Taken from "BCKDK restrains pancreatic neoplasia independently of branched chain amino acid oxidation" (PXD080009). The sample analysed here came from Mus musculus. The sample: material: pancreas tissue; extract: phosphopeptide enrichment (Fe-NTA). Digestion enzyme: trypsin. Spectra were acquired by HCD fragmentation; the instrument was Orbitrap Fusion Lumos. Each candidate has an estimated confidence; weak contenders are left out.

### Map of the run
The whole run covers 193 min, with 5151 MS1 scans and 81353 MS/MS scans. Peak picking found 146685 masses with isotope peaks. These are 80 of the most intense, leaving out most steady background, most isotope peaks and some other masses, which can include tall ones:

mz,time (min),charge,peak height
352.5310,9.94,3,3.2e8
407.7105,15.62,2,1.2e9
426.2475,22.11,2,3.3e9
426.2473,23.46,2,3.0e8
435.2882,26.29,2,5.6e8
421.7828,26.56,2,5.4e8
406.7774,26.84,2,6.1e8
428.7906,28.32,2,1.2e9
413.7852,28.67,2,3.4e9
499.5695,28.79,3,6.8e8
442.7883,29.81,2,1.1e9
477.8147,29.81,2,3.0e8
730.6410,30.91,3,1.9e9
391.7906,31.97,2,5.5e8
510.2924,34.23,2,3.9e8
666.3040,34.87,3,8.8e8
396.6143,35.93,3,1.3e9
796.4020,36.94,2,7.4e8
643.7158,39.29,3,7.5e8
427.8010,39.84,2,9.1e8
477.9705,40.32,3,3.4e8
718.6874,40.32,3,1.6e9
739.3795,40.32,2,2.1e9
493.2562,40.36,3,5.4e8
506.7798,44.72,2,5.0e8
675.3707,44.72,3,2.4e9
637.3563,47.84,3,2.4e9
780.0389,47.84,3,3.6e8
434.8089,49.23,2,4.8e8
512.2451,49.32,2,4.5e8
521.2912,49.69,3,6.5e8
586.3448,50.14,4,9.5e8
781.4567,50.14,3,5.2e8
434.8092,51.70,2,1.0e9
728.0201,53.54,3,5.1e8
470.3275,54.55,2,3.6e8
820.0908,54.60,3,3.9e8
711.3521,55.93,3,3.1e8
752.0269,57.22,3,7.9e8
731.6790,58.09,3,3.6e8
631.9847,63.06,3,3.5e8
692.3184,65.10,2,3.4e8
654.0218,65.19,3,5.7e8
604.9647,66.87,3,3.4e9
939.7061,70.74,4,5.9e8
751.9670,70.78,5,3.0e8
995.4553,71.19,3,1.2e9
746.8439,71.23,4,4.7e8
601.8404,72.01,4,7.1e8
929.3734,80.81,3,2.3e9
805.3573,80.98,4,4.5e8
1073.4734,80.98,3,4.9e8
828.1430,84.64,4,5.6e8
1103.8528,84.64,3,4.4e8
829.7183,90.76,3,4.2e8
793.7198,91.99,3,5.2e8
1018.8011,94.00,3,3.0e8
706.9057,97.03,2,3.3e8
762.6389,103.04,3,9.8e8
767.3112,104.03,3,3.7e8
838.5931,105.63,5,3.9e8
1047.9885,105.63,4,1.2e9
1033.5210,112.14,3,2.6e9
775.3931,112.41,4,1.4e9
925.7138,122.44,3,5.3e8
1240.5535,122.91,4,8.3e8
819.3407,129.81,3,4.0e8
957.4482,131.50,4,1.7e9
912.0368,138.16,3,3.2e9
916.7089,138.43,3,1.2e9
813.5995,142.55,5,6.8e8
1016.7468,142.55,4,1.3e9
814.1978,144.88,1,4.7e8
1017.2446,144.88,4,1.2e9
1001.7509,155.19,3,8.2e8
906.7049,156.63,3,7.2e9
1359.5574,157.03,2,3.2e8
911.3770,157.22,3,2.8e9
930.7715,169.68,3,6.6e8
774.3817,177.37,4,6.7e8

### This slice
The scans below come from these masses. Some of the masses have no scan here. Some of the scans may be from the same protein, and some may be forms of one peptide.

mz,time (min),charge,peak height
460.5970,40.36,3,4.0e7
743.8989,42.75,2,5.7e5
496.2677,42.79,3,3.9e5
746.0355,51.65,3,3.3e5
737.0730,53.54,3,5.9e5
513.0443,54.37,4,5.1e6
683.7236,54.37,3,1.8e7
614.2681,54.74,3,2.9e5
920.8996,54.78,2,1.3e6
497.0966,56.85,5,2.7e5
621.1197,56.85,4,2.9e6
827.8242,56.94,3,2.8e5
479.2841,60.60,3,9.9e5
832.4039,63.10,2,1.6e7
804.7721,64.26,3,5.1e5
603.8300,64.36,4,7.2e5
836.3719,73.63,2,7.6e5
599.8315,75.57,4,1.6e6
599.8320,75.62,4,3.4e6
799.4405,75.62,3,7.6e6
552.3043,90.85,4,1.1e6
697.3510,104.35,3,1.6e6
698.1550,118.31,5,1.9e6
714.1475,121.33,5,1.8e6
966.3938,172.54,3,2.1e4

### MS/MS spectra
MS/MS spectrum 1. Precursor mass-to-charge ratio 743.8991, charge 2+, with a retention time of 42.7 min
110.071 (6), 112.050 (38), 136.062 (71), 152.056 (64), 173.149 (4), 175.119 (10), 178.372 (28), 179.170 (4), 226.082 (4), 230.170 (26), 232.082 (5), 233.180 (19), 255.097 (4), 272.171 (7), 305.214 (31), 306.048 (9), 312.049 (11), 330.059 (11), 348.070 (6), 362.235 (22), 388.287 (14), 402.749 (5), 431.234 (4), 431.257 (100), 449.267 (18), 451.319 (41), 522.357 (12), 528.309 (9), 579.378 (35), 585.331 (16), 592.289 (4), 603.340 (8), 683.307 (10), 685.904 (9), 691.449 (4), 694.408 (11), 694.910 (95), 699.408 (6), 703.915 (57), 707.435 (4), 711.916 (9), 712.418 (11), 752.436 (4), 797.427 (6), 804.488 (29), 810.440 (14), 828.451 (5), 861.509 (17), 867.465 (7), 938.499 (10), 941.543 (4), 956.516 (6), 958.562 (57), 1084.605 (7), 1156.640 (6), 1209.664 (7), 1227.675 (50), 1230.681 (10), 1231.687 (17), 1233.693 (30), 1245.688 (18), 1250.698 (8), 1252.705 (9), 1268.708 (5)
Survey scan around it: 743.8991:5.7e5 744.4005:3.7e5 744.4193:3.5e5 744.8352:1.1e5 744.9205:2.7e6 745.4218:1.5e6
Interpreted peaks:
305.214,whole tag
362.235,b1
402.749,y5^2
431.257,y6^2
451.319,y1
522.357,y2
528.309,b3-H3PO4
579.378,y3
585.331,b4-H3PO4
683.307,b4
694.910,prec-H3PO4^2
707.435,y4
804.488,y5
810.440,b6-H3PO4
861.509,y6
867.465,b7-H3PO4
938.499,b8-H3PO4
941.543,y7-NH3
958.562,y7
Interpretation: [TMTpro]-GS[Phospho]PGPQGAK[TMTpro]
Certainty: 99%
From: Treacle protein (Tcof1, O08784)

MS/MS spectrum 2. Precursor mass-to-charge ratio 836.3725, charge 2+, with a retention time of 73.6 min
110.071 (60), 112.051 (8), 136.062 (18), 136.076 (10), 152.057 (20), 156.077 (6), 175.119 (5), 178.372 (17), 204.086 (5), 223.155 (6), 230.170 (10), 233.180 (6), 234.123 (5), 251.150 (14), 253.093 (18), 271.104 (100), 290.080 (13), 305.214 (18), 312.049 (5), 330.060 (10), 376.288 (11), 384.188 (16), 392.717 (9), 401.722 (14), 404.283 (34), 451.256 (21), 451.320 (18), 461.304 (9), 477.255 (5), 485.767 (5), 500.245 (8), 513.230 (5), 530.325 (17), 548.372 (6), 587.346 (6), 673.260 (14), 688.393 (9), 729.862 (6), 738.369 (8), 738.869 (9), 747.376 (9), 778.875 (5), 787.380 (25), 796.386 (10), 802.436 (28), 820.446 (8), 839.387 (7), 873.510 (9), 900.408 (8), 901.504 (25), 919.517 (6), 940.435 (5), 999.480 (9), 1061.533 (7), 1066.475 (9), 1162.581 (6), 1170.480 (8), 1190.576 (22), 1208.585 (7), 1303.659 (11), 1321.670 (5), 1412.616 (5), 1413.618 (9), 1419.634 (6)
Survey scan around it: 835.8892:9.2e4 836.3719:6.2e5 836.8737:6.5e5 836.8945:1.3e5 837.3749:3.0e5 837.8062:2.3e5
Interpreted peaks:
110.071,H immonium
223.155,internal LH-CO
251.150,internal LH
253.093,y2-H2O
271.104,y2
290.080,internal C[Carbamidomethyl]E
305.214,whole tag
376.288,a1
384.188,y3
404.283,b1
461.304,b2
513.230,y4
530.325,b3-H3PO4
587.346,b4-H3PO4
673.260,y5
688.393,b5-H3PO4
787.380,prec-H3PO4^2
802.436,b6-H3PO4
900.408,b6
901.504,b7-H3PO4
999.480,b7
1061.533,b8-H3PO4
1170.480,y11-H3PO4
1190.576,b9-H3PO4
1303.659,b10-H3PO4
Interpretation: [TMTpro]-VGS[Phospho]GTNVC[Carbamidomethyl]ELHD
Certainty: 98%
From: Intraflagellar transport-associated protein (Iftap, Q9CQI4)

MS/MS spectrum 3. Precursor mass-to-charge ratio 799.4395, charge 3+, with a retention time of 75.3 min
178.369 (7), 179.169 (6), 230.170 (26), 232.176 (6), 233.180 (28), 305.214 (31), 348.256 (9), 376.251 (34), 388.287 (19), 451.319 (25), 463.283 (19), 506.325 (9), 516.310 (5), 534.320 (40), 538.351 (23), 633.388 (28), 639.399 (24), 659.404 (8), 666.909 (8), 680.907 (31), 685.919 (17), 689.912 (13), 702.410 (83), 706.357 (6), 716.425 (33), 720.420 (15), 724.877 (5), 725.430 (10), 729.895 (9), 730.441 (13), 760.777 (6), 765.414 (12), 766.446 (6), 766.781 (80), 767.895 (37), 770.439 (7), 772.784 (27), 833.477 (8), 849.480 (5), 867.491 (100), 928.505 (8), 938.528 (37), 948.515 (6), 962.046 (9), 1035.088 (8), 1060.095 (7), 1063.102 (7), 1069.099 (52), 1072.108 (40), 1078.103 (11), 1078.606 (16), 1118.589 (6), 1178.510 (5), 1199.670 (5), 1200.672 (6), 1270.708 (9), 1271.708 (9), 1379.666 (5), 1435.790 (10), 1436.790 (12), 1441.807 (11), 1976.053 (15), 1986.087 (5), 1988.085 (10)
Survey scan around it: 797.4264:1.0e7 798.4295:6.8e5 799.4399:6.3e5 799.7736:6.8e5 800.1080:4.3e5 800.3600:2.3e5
Interpreted peaks:
305.214,whole tag
348.256,a1
376.251,b1
451.319,y1
463.283,b2
506.325,a3
516.310,b3-H2O
534.320,b3
538.351,y2
633.388,b4
639.399,y3
659.404,internal PEK[TMTpro]
680.907,b8-H3PO4^2
685.919,y7^2
702.410,b5-H3PO4
716.425,b9-H3PO4^2
729.895,b8^2
730.441,internal PEK[TMTpro]A
765.414,b9^2
766.781,prec-H3PO4^3
770.439,y4
833.477,y10-H3PO4^2
849.480,y5-H2O
867.491,y5
928.505,b7-H3PO4
938.528,y6
962.046,y13-H3PO4^2
Interpretation: [TMTpro]-ASAVS[Phospho]PEK[TMTpro]APMTSK[TMTpro]
Certainty: 99%
From: Treacle protein (Tcof1, O08784)

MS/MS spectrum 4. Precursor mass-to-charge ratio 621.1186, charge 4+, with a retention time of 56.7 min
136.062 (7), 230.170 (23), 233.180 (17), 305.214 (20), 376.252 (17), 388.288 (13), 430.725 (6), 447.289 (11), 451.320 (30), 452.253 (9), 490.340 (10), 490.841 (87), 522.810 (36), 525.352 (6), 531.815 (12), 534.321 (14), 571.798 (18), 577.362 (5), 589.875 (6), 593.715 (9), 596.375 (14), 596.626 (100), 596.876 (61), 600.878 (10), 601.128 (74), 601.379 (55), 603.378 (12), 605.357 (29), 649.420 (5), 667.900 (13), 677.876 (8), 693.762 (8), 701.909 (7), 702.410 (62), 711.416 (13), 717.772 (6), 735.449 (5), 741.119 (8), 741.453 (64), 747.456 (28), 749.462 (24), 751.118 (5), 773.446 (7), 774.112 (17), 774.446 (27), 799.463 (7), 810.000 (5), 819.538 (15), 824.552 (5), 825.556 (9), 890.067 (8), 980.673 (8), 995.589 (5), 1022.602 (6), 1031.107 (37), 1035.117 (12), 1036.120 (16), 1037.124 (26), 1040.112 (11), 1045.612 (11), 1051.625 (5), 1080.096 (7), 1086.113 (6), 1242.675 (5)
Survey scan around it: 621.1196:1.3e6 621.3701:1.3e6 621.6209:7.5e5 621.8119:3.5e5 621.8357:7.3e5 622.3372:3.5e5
Interpreted peaks:
305.214,whole tag
376.252,b1
447.289,b2
451.320,y1
490.841,y3^2
525.352,y4-H3PO4^2
534.321,b3
577.362,a4
589.875,y5-H3PO4^2
596.626,prec-H3PO4^4
596.876,prec-H3PO4^4 isotope
603.378,b7^2
605.357,b4
667.900,b8^2
702.410,b5
773.446,b6
890.067,y8-H3PO4^2
980.673,y3
Interpretation: [TMTpro]-AASAPAK[TMTpro]ES[Phospho]PK[TMTpro]K[TMTpro]
Certainty: 99%
From: Treacle protein (Tcof1, O08784)

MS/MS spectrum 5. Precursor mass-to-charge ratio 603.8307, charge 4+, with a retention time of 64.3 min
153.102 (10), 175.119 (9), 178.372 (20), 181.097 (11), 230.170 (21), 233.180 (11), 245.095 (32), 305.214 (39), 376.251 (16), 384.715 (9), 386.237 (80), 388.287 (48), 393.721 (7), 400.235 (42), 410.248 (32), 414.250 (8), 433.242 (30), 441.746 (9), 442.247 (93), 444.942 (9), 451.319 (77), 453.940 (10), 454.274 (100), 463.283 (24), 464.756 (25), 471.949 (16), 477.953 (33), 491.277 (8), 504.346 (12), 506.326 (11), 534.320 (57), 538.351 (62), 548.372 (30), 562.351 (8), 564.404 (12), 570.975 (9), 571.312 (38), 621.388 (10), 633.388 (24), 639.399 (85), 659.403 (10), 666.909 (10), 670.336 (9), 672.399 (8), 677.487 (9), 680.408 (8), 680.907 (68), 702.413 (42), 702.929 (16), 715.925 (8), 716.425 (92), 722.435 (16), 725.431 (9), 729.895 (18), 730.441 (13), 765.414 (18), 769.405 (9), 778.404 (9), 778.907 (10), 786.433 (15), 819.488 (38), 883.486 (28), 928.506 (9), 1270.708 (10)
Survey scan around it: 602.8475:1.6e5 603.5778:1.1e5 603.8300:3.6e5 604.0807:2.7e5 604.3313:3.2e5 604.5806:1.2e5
Relative to scan 3, the neutral mass is about 16.00 Da heavier. Recurring here: scan 3's b2, b3, b4, b8^2, b9^2, y1, y2 and y3. Moved by the same mass: scan 3's y4 to 786.433, y5 to 883.486.
Interpreted peaks:
245.095,internal PM[Oxidation]
305.214,whole tag
376.251,b1
384.715,y4-H2O^2
393.721,y4^2
410.248,y5-CH4SO^2
433.242,y5-H2O^2
442.247,y5^2
451.319,y1
463.283,b2
504.346,internal K[TMTpro]A
506.326,a3
534.320,b3
538.351,y2
562.351,internal EK[TMTpro]
621.388,y3-H2O
633.388,b4
639.399,y3
659.403,internal PEK[TMTpro]
680.907,b8-H3PO4^2
702.413,b5-H3PO4
716.425,b9-H3PO4^2
722.435,y4-CH4SO
729.895,b8^2
730.441,internal PEK[TMTpro]A
765.414,b9^2
769.405,y4-NH3
786.433,y4
819.488,y5-CH4SO
883.486,y5
928.506,b7-H3PO4
Interpretation: [TMTpro]-ASAVS[Phospho]PEK[TMTpro]APM[Oxidation]TSK[TMTpro]
Certainty: 99%
From: Treacle protein (Tcof1, O08784)

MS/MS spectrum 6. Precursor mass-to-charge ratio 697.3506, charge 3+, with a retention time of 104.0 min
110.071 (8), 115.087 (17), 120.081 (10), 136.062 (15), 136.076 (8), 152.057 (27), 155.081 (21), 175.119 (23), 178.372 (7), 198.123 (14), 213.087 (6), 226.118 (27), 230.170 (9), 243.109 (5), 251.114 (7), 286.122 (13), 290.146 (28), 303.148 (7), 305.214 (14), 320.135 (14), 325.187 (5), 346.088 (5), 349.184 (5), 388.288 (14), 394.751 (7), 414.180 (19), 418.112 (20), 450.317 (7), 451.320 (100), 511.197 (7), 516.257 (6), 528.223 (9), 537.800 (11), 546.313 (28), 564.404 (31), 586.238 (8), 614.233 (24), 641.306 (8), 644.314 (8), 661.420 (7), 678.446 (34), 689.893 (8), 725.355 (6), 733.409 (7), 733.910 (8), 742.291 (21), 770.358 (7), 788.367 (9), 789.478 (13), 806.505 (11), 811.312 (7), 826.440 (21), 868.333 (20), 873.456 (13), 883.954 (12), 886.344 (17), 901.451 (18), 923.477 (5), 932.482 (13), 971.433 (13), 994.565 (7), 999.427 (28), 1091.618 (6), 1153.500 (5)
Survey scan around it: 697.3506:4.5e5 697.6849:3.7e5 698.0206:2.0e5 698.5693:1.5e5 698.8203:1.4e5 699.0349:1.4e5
Interpreted peaks:
110.071,H immonium
155.081,internal PG
243.109,internal QN
251.114,b2
286.122,internal PGM
305.214,whole tag
320.135,b3-H3PO4
325.187,internal PVQ
414.180,internal PGMQ
418.112,b3
451.320,y1
516.257,b5-H3PO4
528.223,internal PGMQN
537.800,y7-NH3^2
546.313,y7^2
564.404,y2
586.238,a5
614.233,b5
641.306,internal PGMQNL
644.314,b6-H3PO4
661.420,y3-NH3
678.446,y3
742.291,b6
788.367,b8-H3PO4
789.478,y4-NH3
806.505,y4
811.312,b7-H2O
868.333,b8-H2O
886.344,b8
901.451,b9-H3PO4
971.433,a9
994.565,y6
999.427,b9
1091.618,y7
1153.500,b11
Interpretation: [Acetyl]-AHS[Phospho]PVQSGLPGMQNLK[TMTpro]
Certainty: 99%
From: Serine/threonine-protein kinase 24 (Stk24, Q99KH8)

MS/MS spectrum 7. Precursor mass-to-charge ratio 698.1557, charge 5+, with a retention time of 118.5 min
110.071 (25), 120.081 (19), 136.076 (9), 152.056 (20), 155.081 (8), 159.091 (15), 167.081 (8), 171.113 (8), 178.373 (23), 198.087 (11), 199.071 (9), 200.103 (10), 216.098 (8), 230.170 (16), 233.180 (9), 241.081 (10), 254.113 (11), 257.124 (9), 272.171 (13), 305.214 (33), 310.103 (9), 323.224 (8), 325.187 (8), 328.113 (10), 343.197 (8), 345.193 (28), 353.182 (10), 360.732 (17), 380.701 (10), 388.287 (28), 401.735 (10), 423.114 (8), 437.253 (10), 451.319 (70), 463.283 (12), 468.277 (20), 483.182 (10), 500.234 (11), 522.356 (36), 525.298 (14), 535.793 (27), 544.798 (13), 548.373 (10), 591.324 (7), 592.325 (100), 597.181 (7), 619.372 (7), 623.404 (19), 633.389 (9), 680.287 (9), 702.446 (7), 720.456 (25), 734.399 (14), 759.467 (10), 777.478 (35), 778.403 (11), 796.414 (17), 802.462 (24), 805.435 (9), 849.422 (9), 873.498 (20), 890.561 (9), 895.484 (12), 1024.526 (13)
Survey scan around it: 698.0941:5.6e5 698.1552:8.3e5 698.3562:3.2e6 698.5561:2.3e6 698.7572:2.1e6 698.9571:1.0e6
Interpreted peaks:
305.214,whole tag
360.732,y4^2
451.319,y1
463.283,b2
522.356,y2
592.325,b3
623.404,y3
702.446,y4-H2O
720.456,y4
759.467,y5-H2O
777.478,y5
802.462,b5
873.498,b6
890.561,y6
Interpretation: [TMTpro]-SAEPLANT[Phospho]VLASETEEEGNAQALGPTAK[TMTpro]
Certainty: 55%
Lower-ranked matches: [TMTpro]-SAEPLANTVLAS[Phospho]ETEEEGNAQALGPTAK[TMTpro] (confidence 25%); [TMTpro]-SAEPLANTVLASET[Phospho]EEEGNAQALGPTAK[TMTpro] (confidence 10%)
Positional isomers that this scan does not fully resolve.
From: Treacle protein (Tcof1, O08784)

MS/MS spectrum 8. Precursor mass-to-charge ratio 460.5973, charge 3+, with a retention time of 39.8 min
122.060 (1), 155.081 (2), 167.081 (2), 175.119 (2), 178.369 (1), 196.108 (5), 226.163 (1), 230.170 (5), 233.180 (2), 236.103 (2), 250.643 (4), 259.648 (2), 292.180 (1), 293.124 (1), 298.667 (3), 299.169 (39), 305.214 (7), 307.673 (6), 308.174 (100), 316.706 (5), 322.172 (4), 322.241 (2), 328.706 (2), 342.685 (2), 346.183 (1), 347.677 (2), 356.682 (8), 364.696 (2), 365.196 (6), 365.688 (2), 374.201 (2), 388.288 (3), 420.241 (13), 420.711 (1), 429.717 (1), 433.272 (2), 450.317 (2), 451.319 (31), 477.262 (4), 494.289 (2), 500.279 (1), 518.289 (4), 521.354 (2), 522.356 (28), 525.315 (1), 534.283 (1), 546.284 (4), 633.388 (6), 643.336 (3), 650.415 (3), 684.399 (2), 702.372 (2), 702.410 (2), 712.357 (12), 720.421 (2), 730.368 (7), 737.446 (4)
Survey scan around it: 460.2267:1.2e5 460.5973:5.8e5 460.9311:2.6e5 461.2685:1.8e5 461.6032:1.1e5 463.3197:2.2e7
Interpreted peaks: none made
Interpretation: unassigned

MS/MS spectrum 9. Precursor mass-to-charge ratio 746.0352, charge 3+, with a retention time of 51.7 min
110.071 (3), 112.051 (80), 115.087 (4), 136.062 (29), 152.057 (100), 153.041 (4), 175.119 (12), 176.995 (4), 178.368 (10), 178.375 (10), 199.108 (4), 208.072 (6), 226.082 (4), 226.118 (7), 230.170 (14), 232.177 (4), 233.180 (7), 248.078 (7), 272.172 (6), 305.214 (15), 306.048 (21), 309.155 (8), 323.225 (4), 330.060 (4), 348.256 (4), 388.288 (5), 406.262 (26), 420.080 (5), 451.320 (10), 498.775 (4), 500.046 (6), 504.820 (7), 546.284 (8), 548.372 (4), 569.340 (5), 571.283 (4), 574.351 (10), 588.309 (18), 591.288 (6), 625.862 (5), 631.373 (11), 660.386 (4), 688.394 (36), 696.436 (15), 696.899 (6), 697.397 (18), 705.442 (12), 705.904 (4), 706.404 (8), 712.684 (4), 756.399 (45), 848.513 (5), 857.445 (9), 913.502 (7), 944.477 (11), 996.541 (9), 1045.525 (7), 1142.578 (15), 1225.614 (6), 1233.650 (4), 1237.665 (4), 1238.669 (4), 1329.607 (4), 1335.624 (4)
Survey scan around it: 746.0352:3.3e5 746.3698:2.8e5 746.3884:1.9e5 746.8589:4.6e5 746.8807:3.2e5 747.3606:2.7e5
Interpreted peaks:
175.119,y1
226.118,internal PAG
305.214,whole tag
406.262,b1
571.283,y6-NH3
574.351,b3
588.309,y6
631.373,b4
688.394,b5
756.399,y8
857.445,y9
913.502,b7
944.477,y10
996.541,b8-H3PO4
1045.525,y11
1142.578,y12
1225.614,y13-H3PO4
Interpretation: [TMTpro]-TPAGGPQT[Phospho]PTSTPAPGSATR
Certainty: 99%
From: Splicing factor ESS-2 homolog (Ess2, O70279)

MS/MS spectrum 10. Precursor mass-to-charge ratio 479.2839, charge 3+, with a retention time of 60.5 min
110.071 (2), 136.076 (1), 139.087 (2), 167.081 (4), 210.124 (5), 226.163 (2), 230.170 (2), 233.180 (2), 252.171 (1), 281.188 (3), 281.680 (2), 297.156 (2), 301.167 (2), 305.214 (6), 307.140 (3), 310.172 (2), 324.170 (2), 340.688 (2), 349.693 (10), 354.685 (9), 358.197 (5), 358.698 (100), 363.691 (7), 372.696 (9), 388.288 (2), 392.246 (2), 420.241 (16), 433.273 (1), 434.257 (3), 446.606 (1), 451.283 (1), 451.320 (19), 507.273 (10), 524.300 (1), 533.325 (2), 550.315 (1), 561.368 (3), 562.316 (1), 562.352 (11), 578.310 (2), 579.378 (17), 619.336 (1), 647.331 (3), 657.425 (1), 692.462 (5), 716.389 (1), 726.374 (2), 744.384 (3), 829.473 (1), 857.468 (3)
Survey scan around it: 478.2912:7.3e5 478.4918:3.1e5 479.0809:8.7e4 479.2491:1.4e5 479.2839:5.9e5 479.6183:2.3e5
Interpreted peaks:
226.163,y1^2
281.680,y2-NH3^2
305.214,whole tag
392.246,a1
420.241,b1
451.320,y1
507.273,b2
550.315,a3
561.368,y2-H2O
562.352,y2-NH3
578.310,b3
579.378,y2
619.336,a4
647.331,b4
692.462,y3
716.389,a5
726.374,b5-H2O
744.384,b5
829.473,a6
857.468,b6
Interpretation: [TMTpro]-DSAS[Dehydrated]PIQK[TMTpro]
Certainty: 90%
From: Treacle protein (Tcof1, O08784)

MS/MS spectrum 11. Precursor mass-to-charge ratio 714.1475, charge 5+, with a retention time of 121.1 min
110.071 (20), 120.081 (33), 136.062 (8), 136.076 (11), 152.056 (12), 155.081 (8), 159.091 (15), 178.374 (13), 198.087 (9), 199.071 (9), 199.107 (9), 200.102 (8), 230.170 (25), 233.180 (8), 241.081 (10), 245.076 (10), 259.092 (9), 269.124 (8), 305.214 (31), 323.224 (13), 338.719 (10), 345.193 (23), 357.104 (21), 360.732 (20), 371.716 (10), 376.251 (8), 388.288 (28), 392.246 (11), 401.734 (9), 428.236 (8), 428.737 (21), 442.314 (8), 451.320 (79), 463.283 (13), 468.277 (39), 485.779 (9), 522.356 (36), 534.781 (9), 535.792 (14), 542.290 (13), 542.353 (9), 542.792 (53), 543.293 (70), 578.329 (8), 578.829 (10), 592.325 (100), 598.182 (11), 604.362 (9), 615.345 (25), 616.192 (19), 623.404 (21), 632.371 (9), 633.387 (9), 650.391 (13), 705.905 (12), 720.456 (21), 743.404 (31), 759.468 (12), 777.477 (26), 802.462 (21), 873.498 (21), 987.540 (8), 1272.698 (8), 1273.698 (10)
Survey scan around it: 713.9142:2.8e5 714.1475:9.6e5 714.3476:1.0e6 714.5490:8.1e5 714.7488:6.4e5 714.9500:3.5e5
Interpreted peaks:
305.214,whole tag
360.732,y4^2
392.246,b1
451.320,y1
463.283,b2
522.356,y2
592.325,b3
623.404,y3
720.456,y4
759.468,y5-H2O
777.477,y5
802.462,b5
873.498,b6
987.540,b7
Interpretation: [TMTpro]-SAEPLANT[Phospho]VLAS[Phospho]ETEEEGNAQALGPTAK[TMTpro]
Certainty: 65%
Lower-ranked matches: [TMTpro]-SAEPLANT[Phospho]VLASET[Phospho]EEEGNAQALGPTAK[TMTpro] (confidence 25%)
Positional isomers that this scan does not fully resolve.
From: Treacle protein (Tcof1, O08784)

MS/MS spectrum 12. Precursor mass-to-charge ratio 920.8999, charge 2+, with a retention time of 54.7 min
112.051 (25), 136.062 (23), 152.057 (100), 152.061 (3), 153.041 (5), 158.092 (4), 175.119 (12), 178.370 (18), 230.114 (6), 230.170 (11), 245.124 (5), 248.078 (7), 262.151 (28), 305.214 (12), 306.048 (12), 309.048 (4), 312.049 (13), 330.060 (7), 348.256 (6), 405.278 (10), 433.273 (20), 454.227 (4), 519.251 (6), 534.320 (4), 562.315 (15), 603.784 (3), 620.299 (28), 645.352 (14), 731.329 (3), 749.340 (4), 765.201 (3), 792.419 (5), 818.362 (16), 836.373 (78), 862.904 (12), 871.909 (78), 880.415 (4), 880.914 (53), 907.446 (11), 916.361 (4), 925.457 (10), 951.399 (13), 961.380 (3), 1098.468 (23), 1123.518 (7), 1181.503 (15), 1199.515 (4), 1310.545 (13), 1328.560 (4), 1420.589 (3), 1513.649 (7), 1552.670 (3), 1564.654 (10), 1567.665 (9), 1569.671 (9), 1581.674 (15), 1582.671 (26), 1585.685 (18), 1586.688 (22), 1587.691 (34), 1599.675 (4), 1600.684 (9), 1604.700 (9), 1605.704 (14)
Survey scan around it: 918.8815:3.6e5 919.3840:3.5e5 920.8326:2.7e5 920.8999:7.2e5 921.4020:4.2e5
Interpreted peaks:
158.092,y1-NH3
175.119,y1
230.114,internal TQ
245.124,y2-NH3
262.151,y2
305.214,whole tag
405.278,a1
433.273,b1
519.251,y4
534.320,a2
562.315,b2
620.299,y5
645.352,b3-H3PO4
731.329,y6-H2O
749.340,y6
792.419,b4-H3PO4
818.362,y7-H2O
836.373,y7
871.909,prec-H3PO4^2
907.446,b5-H3PO4
951.399,y8
1098.468,y9
1123.518,b7-H3PO4
1181.503,y10-H3PO4
1310.545,y11-H3PO4
Interpretation: [TMTpro]-QET[Phospho]FDSETQESR
Certainty: 99%
From: Voltage-dependent L-type calcium channel subunit beta-2 (Cacnb2, Q8CC27)

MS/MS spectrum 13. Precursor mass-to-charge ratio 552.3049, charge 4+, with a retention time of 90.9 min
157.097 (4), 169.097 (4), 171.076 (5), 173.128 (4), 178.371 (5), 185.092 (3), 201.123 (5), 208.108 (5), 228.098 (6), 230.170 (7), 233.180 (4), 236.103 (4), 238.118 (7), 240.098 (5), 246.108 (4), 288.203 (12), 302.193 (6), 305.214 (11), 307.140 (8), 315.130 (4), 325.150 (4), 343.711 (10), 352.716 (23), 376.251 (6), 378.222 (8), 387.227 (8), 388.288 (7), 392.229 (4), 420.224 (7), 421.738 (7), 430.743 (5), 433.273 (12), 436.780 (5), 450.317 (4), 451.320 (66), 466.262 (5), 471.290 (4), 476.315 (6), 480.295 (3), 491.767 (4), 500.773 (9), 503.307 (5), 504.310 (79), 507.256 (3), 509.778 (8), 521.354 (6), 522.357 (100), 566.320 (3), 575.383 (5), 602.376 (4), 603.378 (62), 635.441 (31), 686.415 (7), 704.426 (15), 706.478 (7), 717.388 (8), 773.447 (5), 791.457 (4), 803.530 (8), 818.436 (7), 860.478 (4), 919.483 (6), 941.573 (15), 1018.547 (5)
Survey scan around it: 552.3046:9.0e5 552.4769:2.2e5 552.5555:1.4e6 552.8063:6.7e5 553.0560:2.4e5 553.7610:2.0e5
Interpreted peaks:
157.097,internal SP-CO
169.097,internal PA
173.128,internal VT-CO
185.092,internal SP
201.123,internal VT
305.214,whole tag
376.251,b1
433.273,b2
436.780,y6-H2O^2
451.320,y1
476.315,a3
480.295,y7-H2O^2
504.310,b3
522.357,y2
575.383,a4
603.378,b4
635.441,y3
686.415,b5-H2O
704.426,b5
706.478,y4
773.447,b6-H2O
791.457,b6
803.530,y5
860.478,b7-H3PO4
1018.547,b9-H3PO4
Interpretation: [TMTpro]-AGAVTSS[Phospho]ASLSSPALAK[TMTpro]
Certainty: 65%
Lower-ranked matches: [TMTpro]-AGAVTS[Phospho]SASLSSPALAK[TMTpro] (confidence 25%); [TMTpro]-AGAVTSSASLSS[Phospho]PALAK[TMTpro] (confidence 5%)
Positional isomers that this scan does not fully resolve.
From: Treacle protein (Tcof1, O08784)

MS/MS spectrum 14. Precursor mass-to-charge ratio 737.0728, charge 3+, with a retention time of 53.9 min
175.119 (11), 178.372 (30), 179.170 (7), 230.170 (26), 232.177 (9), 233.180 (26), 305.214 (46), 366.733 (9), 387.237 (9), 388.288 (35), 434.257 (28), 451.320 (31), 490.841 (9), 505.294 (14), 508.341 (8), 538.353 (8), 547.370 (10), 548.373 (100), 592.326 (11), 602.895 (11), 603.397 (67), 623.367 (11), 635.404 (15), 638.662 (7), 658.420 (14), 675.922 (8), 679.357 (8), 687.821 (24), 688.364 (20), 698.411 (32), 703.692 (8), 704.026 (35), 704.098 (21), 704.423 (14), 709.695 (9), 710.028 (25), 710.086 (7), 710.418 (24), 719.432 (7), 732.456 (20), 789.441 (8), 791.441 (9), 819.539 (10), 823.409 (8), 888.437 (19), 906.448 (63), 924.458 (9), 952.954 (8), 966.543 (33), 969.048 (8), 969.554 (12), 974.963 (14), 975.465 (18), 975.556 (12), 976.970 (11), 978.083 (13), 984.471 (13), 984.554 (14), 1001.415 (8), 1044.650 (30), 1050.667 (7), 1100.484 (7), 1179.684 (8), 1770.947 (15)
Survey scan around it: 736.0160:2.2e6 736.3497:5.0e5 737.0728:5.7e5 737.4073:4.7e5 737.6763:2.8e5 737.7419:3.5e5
Interpreted peaks:
305.214,whole tag
434.257,b1
451.320,y1
490.841,y3^2
505.294,b2
548.373,y2
592.326,b3
603.397,y5^2
658.420,internal PQK[TMTpro]
679.357,b4
823.409,b6
906.448,b7-H3PO4
Interpretation: [TMTpro]-EASSGST[Phospho]PQK[TMTpro]PK[TMTpro]
Certainty: 90%
Lower-ranked matches: [TMTpro]-EASSGS[Phospho]TPQK[TMTpro]PK[TMTpro] (confidence 5%)
Positional isomers that this scan does not fully resolve.
From: Treacle protein (Tcof1, O08784)

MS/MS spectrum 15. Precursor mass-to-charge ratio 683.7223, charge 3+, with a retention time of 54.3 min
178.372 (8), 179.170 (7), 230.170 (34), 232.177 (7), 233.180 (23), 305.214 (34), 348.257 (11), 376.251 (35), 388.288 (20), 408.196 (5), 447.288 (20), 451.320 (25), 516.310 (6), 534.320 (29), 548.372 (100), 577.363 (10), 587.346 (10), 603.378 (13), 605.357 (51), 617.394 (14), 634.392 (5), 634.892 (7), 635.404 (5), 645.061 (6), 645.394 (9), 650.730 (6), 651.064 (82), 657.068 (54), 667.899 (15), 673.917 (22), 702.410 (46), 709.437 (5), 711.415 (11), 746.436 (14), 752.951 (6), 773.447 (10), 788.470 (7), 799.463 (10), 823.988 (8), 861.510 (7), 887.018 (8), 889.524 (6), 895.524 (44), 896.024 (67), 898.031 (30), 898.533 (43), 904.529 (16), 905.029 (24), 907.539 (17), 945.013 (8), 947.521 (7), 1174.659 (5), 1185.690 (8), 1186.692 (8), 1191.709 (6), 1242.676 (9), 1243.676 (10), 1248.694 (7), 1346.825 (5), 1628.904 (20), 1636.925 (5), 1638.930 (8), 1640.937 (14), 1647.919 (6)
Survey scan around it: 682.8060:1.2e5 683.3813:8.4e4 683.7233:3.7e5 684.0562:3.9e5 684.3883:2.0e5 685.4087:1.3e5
Compared with scan 4, this peptide measures about 432.30 Da lighter. Recurring here: scan 4's b2, b3, b4, b5, b6, b7^2, b8^2 and y1. Moved by the same mass: scan 4's y3 to 548.372 (y2 here).
Interpreted peaks:
305.214,whole tag
348.257,a1
376.251,b1
447.288,b2
451.320,y1
516.310,b3-H2O
534.320,b3
548.372,y2
577.363,a4
587.346,b4-H2O
603.378,b7^2
605.357,b4
617.394,y3-H3PO4
651.064,prec-H3PO4^3
667.899,b8^2
673.917,y7-H3PO4^2
702.410,b5
709.437,y8-H3PO4^2
746.436,y4-H3PO4
752.951,y9-H3PO4^2
773.447,b6
788.470,y10-H3PO4^2
1346.825,y7-H3PO4
Interpretation: [TMTpro]-AASAPAK[TMTpro]ES[Phospho]PK[TMTpro]
Certainty: 99%
From: Treacle protein (Tcof1, O08784)

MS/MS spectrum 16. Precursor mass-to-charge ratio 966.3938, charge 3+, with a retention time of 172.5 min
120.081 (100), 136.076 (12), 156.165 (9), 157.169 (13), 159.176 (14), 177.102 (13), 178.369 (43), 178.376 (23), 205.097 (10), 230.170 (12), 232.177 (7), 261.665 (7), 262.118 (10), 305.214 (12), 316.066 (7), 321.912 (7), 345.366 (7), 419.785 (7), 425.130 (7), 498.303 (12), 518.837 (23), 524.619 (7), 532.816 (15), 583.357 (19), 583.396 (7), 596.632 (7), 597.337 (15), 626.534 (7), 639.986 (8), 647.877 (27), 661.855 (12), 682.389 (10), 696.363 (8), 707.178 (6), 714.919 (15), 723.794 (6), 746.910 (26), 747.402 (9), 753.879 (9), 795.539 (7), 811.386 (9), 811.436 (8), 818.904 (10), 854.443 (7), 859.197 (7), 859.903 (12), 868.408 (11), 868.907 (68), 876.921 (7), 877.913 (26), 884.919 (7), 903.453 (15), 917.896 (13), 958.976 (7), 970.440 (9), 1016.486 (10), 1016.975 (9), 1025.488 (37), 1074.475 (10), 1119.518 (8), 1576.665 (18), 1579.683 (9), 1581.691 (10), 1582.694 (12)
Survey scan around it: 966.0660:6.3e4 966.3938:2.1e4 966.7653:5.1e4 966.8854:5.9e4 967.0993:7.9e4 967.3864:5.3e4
Interpreted peaks: none made
Interpretation: not identified

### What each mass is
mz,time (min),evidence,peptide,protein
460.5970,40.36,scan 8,unassigned,-
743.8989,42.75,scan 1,[TMTpro]-GS[Phospho]PGPQGAK[TMTpro],Tcof1
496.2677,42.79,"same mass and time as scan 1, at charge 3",[TMTpro]-GS[Phospho]PGPQGAK[TMTpro],Tcof1
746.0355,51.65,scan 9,[TMTpro]-TPAGGPQT[Phospho]PTSTPAPGSATR,Ess2
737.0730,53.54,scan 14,[TMTpro]-EASSGST[Phospho]PQK[TMTpro]PK[TMTpro] (site uncertain),Tcof1
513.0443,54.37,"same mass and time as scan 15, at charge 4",[TMTpro]-AASAPAK[TMTpro]ES[Phospho]PK[TMTpro],Tcof1
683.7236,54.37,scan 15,[TMTpro]-AASAPAK[TMTpro]ES[Phospho]PK[TMTpro],Tcof1
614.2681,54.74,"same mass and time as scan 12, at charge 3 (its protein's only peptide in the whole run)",[TMTpro]-QET[Phospho]FDSETQESR,Cacnb2 (rests on one peptide)
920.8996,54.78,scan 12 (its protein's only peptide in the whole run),[TMTpro]-QET[Phospho]FDSETQESR,Cacnb2 (rests on one peptide)
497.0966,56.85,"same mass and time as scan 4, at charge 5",[TMTpro]-AASAPAK[TMTpro]ES[Phospho]PK[TMTpro]K[TMTpro],Tcof1
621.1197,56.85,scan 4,[TMTpro]-AASAPAK[TMTpro]ES[Phospho]PK[TMTpro]K[TMTpro],Tcof1
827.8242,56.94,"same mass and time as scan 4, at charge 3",[TMTpro]-AASAPAK[TMTpro]ES[Phospho]PK[TMTpro]K[TMTpro],Tcof1
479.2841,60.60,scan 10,[TMTpro]-DSAS[Dehydrated]PIQK[TMTpro],Tcof1
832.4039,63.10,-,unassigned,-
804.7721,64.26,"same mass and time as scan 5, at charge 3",[TMTpro]-ASAVS[Phospho]PEK[TMTpro]APM[Oxidation]TSK[TMTpro],Tcof1
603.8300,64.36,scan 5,[TMTpro]-ASAVS[Phospho]PEK[TMTpro]APM[Oxidation]TSK[TMTpro],Tcof1
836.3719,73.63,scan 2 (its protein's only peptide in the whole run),[TMTpro]-VGS[Phospho]GTNVC[Carbamidomethyl]ELHD,Iftap (rests on one peptide)
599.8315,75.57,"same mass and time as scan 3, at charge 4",[TMTpro]-ASAVS[Phospho]PEK[TMTpro]APMTSK[TMTpro],Tcof1
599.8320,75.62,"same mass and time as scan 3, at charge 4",[TMTpro]-ASAVS[Phospho]PEK[TMTpro]APMTSK[TMTpro],Tcof1
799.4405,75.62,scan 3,[TMTpro]-ASAVS[Phospho]PEK[TMTpro]APMTSK[TMTpro],Tcof1
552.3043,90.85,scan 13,[TMTpro]-AGAVTSS[Phospho]ASLSSPALAK[TMTpro] (site uncertain),Tcof1
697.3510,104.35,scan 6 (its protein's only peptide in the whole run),[Acetyl]-AHS[Phospho]PVQSGLPGMQNLK[TMTpro],Stk24 (rests on one peptide)
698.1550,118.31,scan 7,[TMTpro]-SAEPLANT[Phospho]VLASETEEEGNAQALGPTAK[TMTpro] (site uncertain),Tcof1
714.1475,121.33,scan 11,[TMTpro]-SAEPLANT[Phospho]VLAS[Phospho]ETEEEGNAQALGPTAK[TMTpro] (site uncertain),Tcof1
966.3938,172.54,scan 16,unassigned,-

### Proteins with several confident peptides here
- Scans 1, 3, 4, 5, 7, 10, 11, 13, 14 and 15: 8 peptides of Treacle protein (Tcof1, O08784). These scans cover residues 158-185, 582-598, 786-797, 1108-1119, 1212-1225, 1241-1249 and 1300-1307 of its 1320 residues.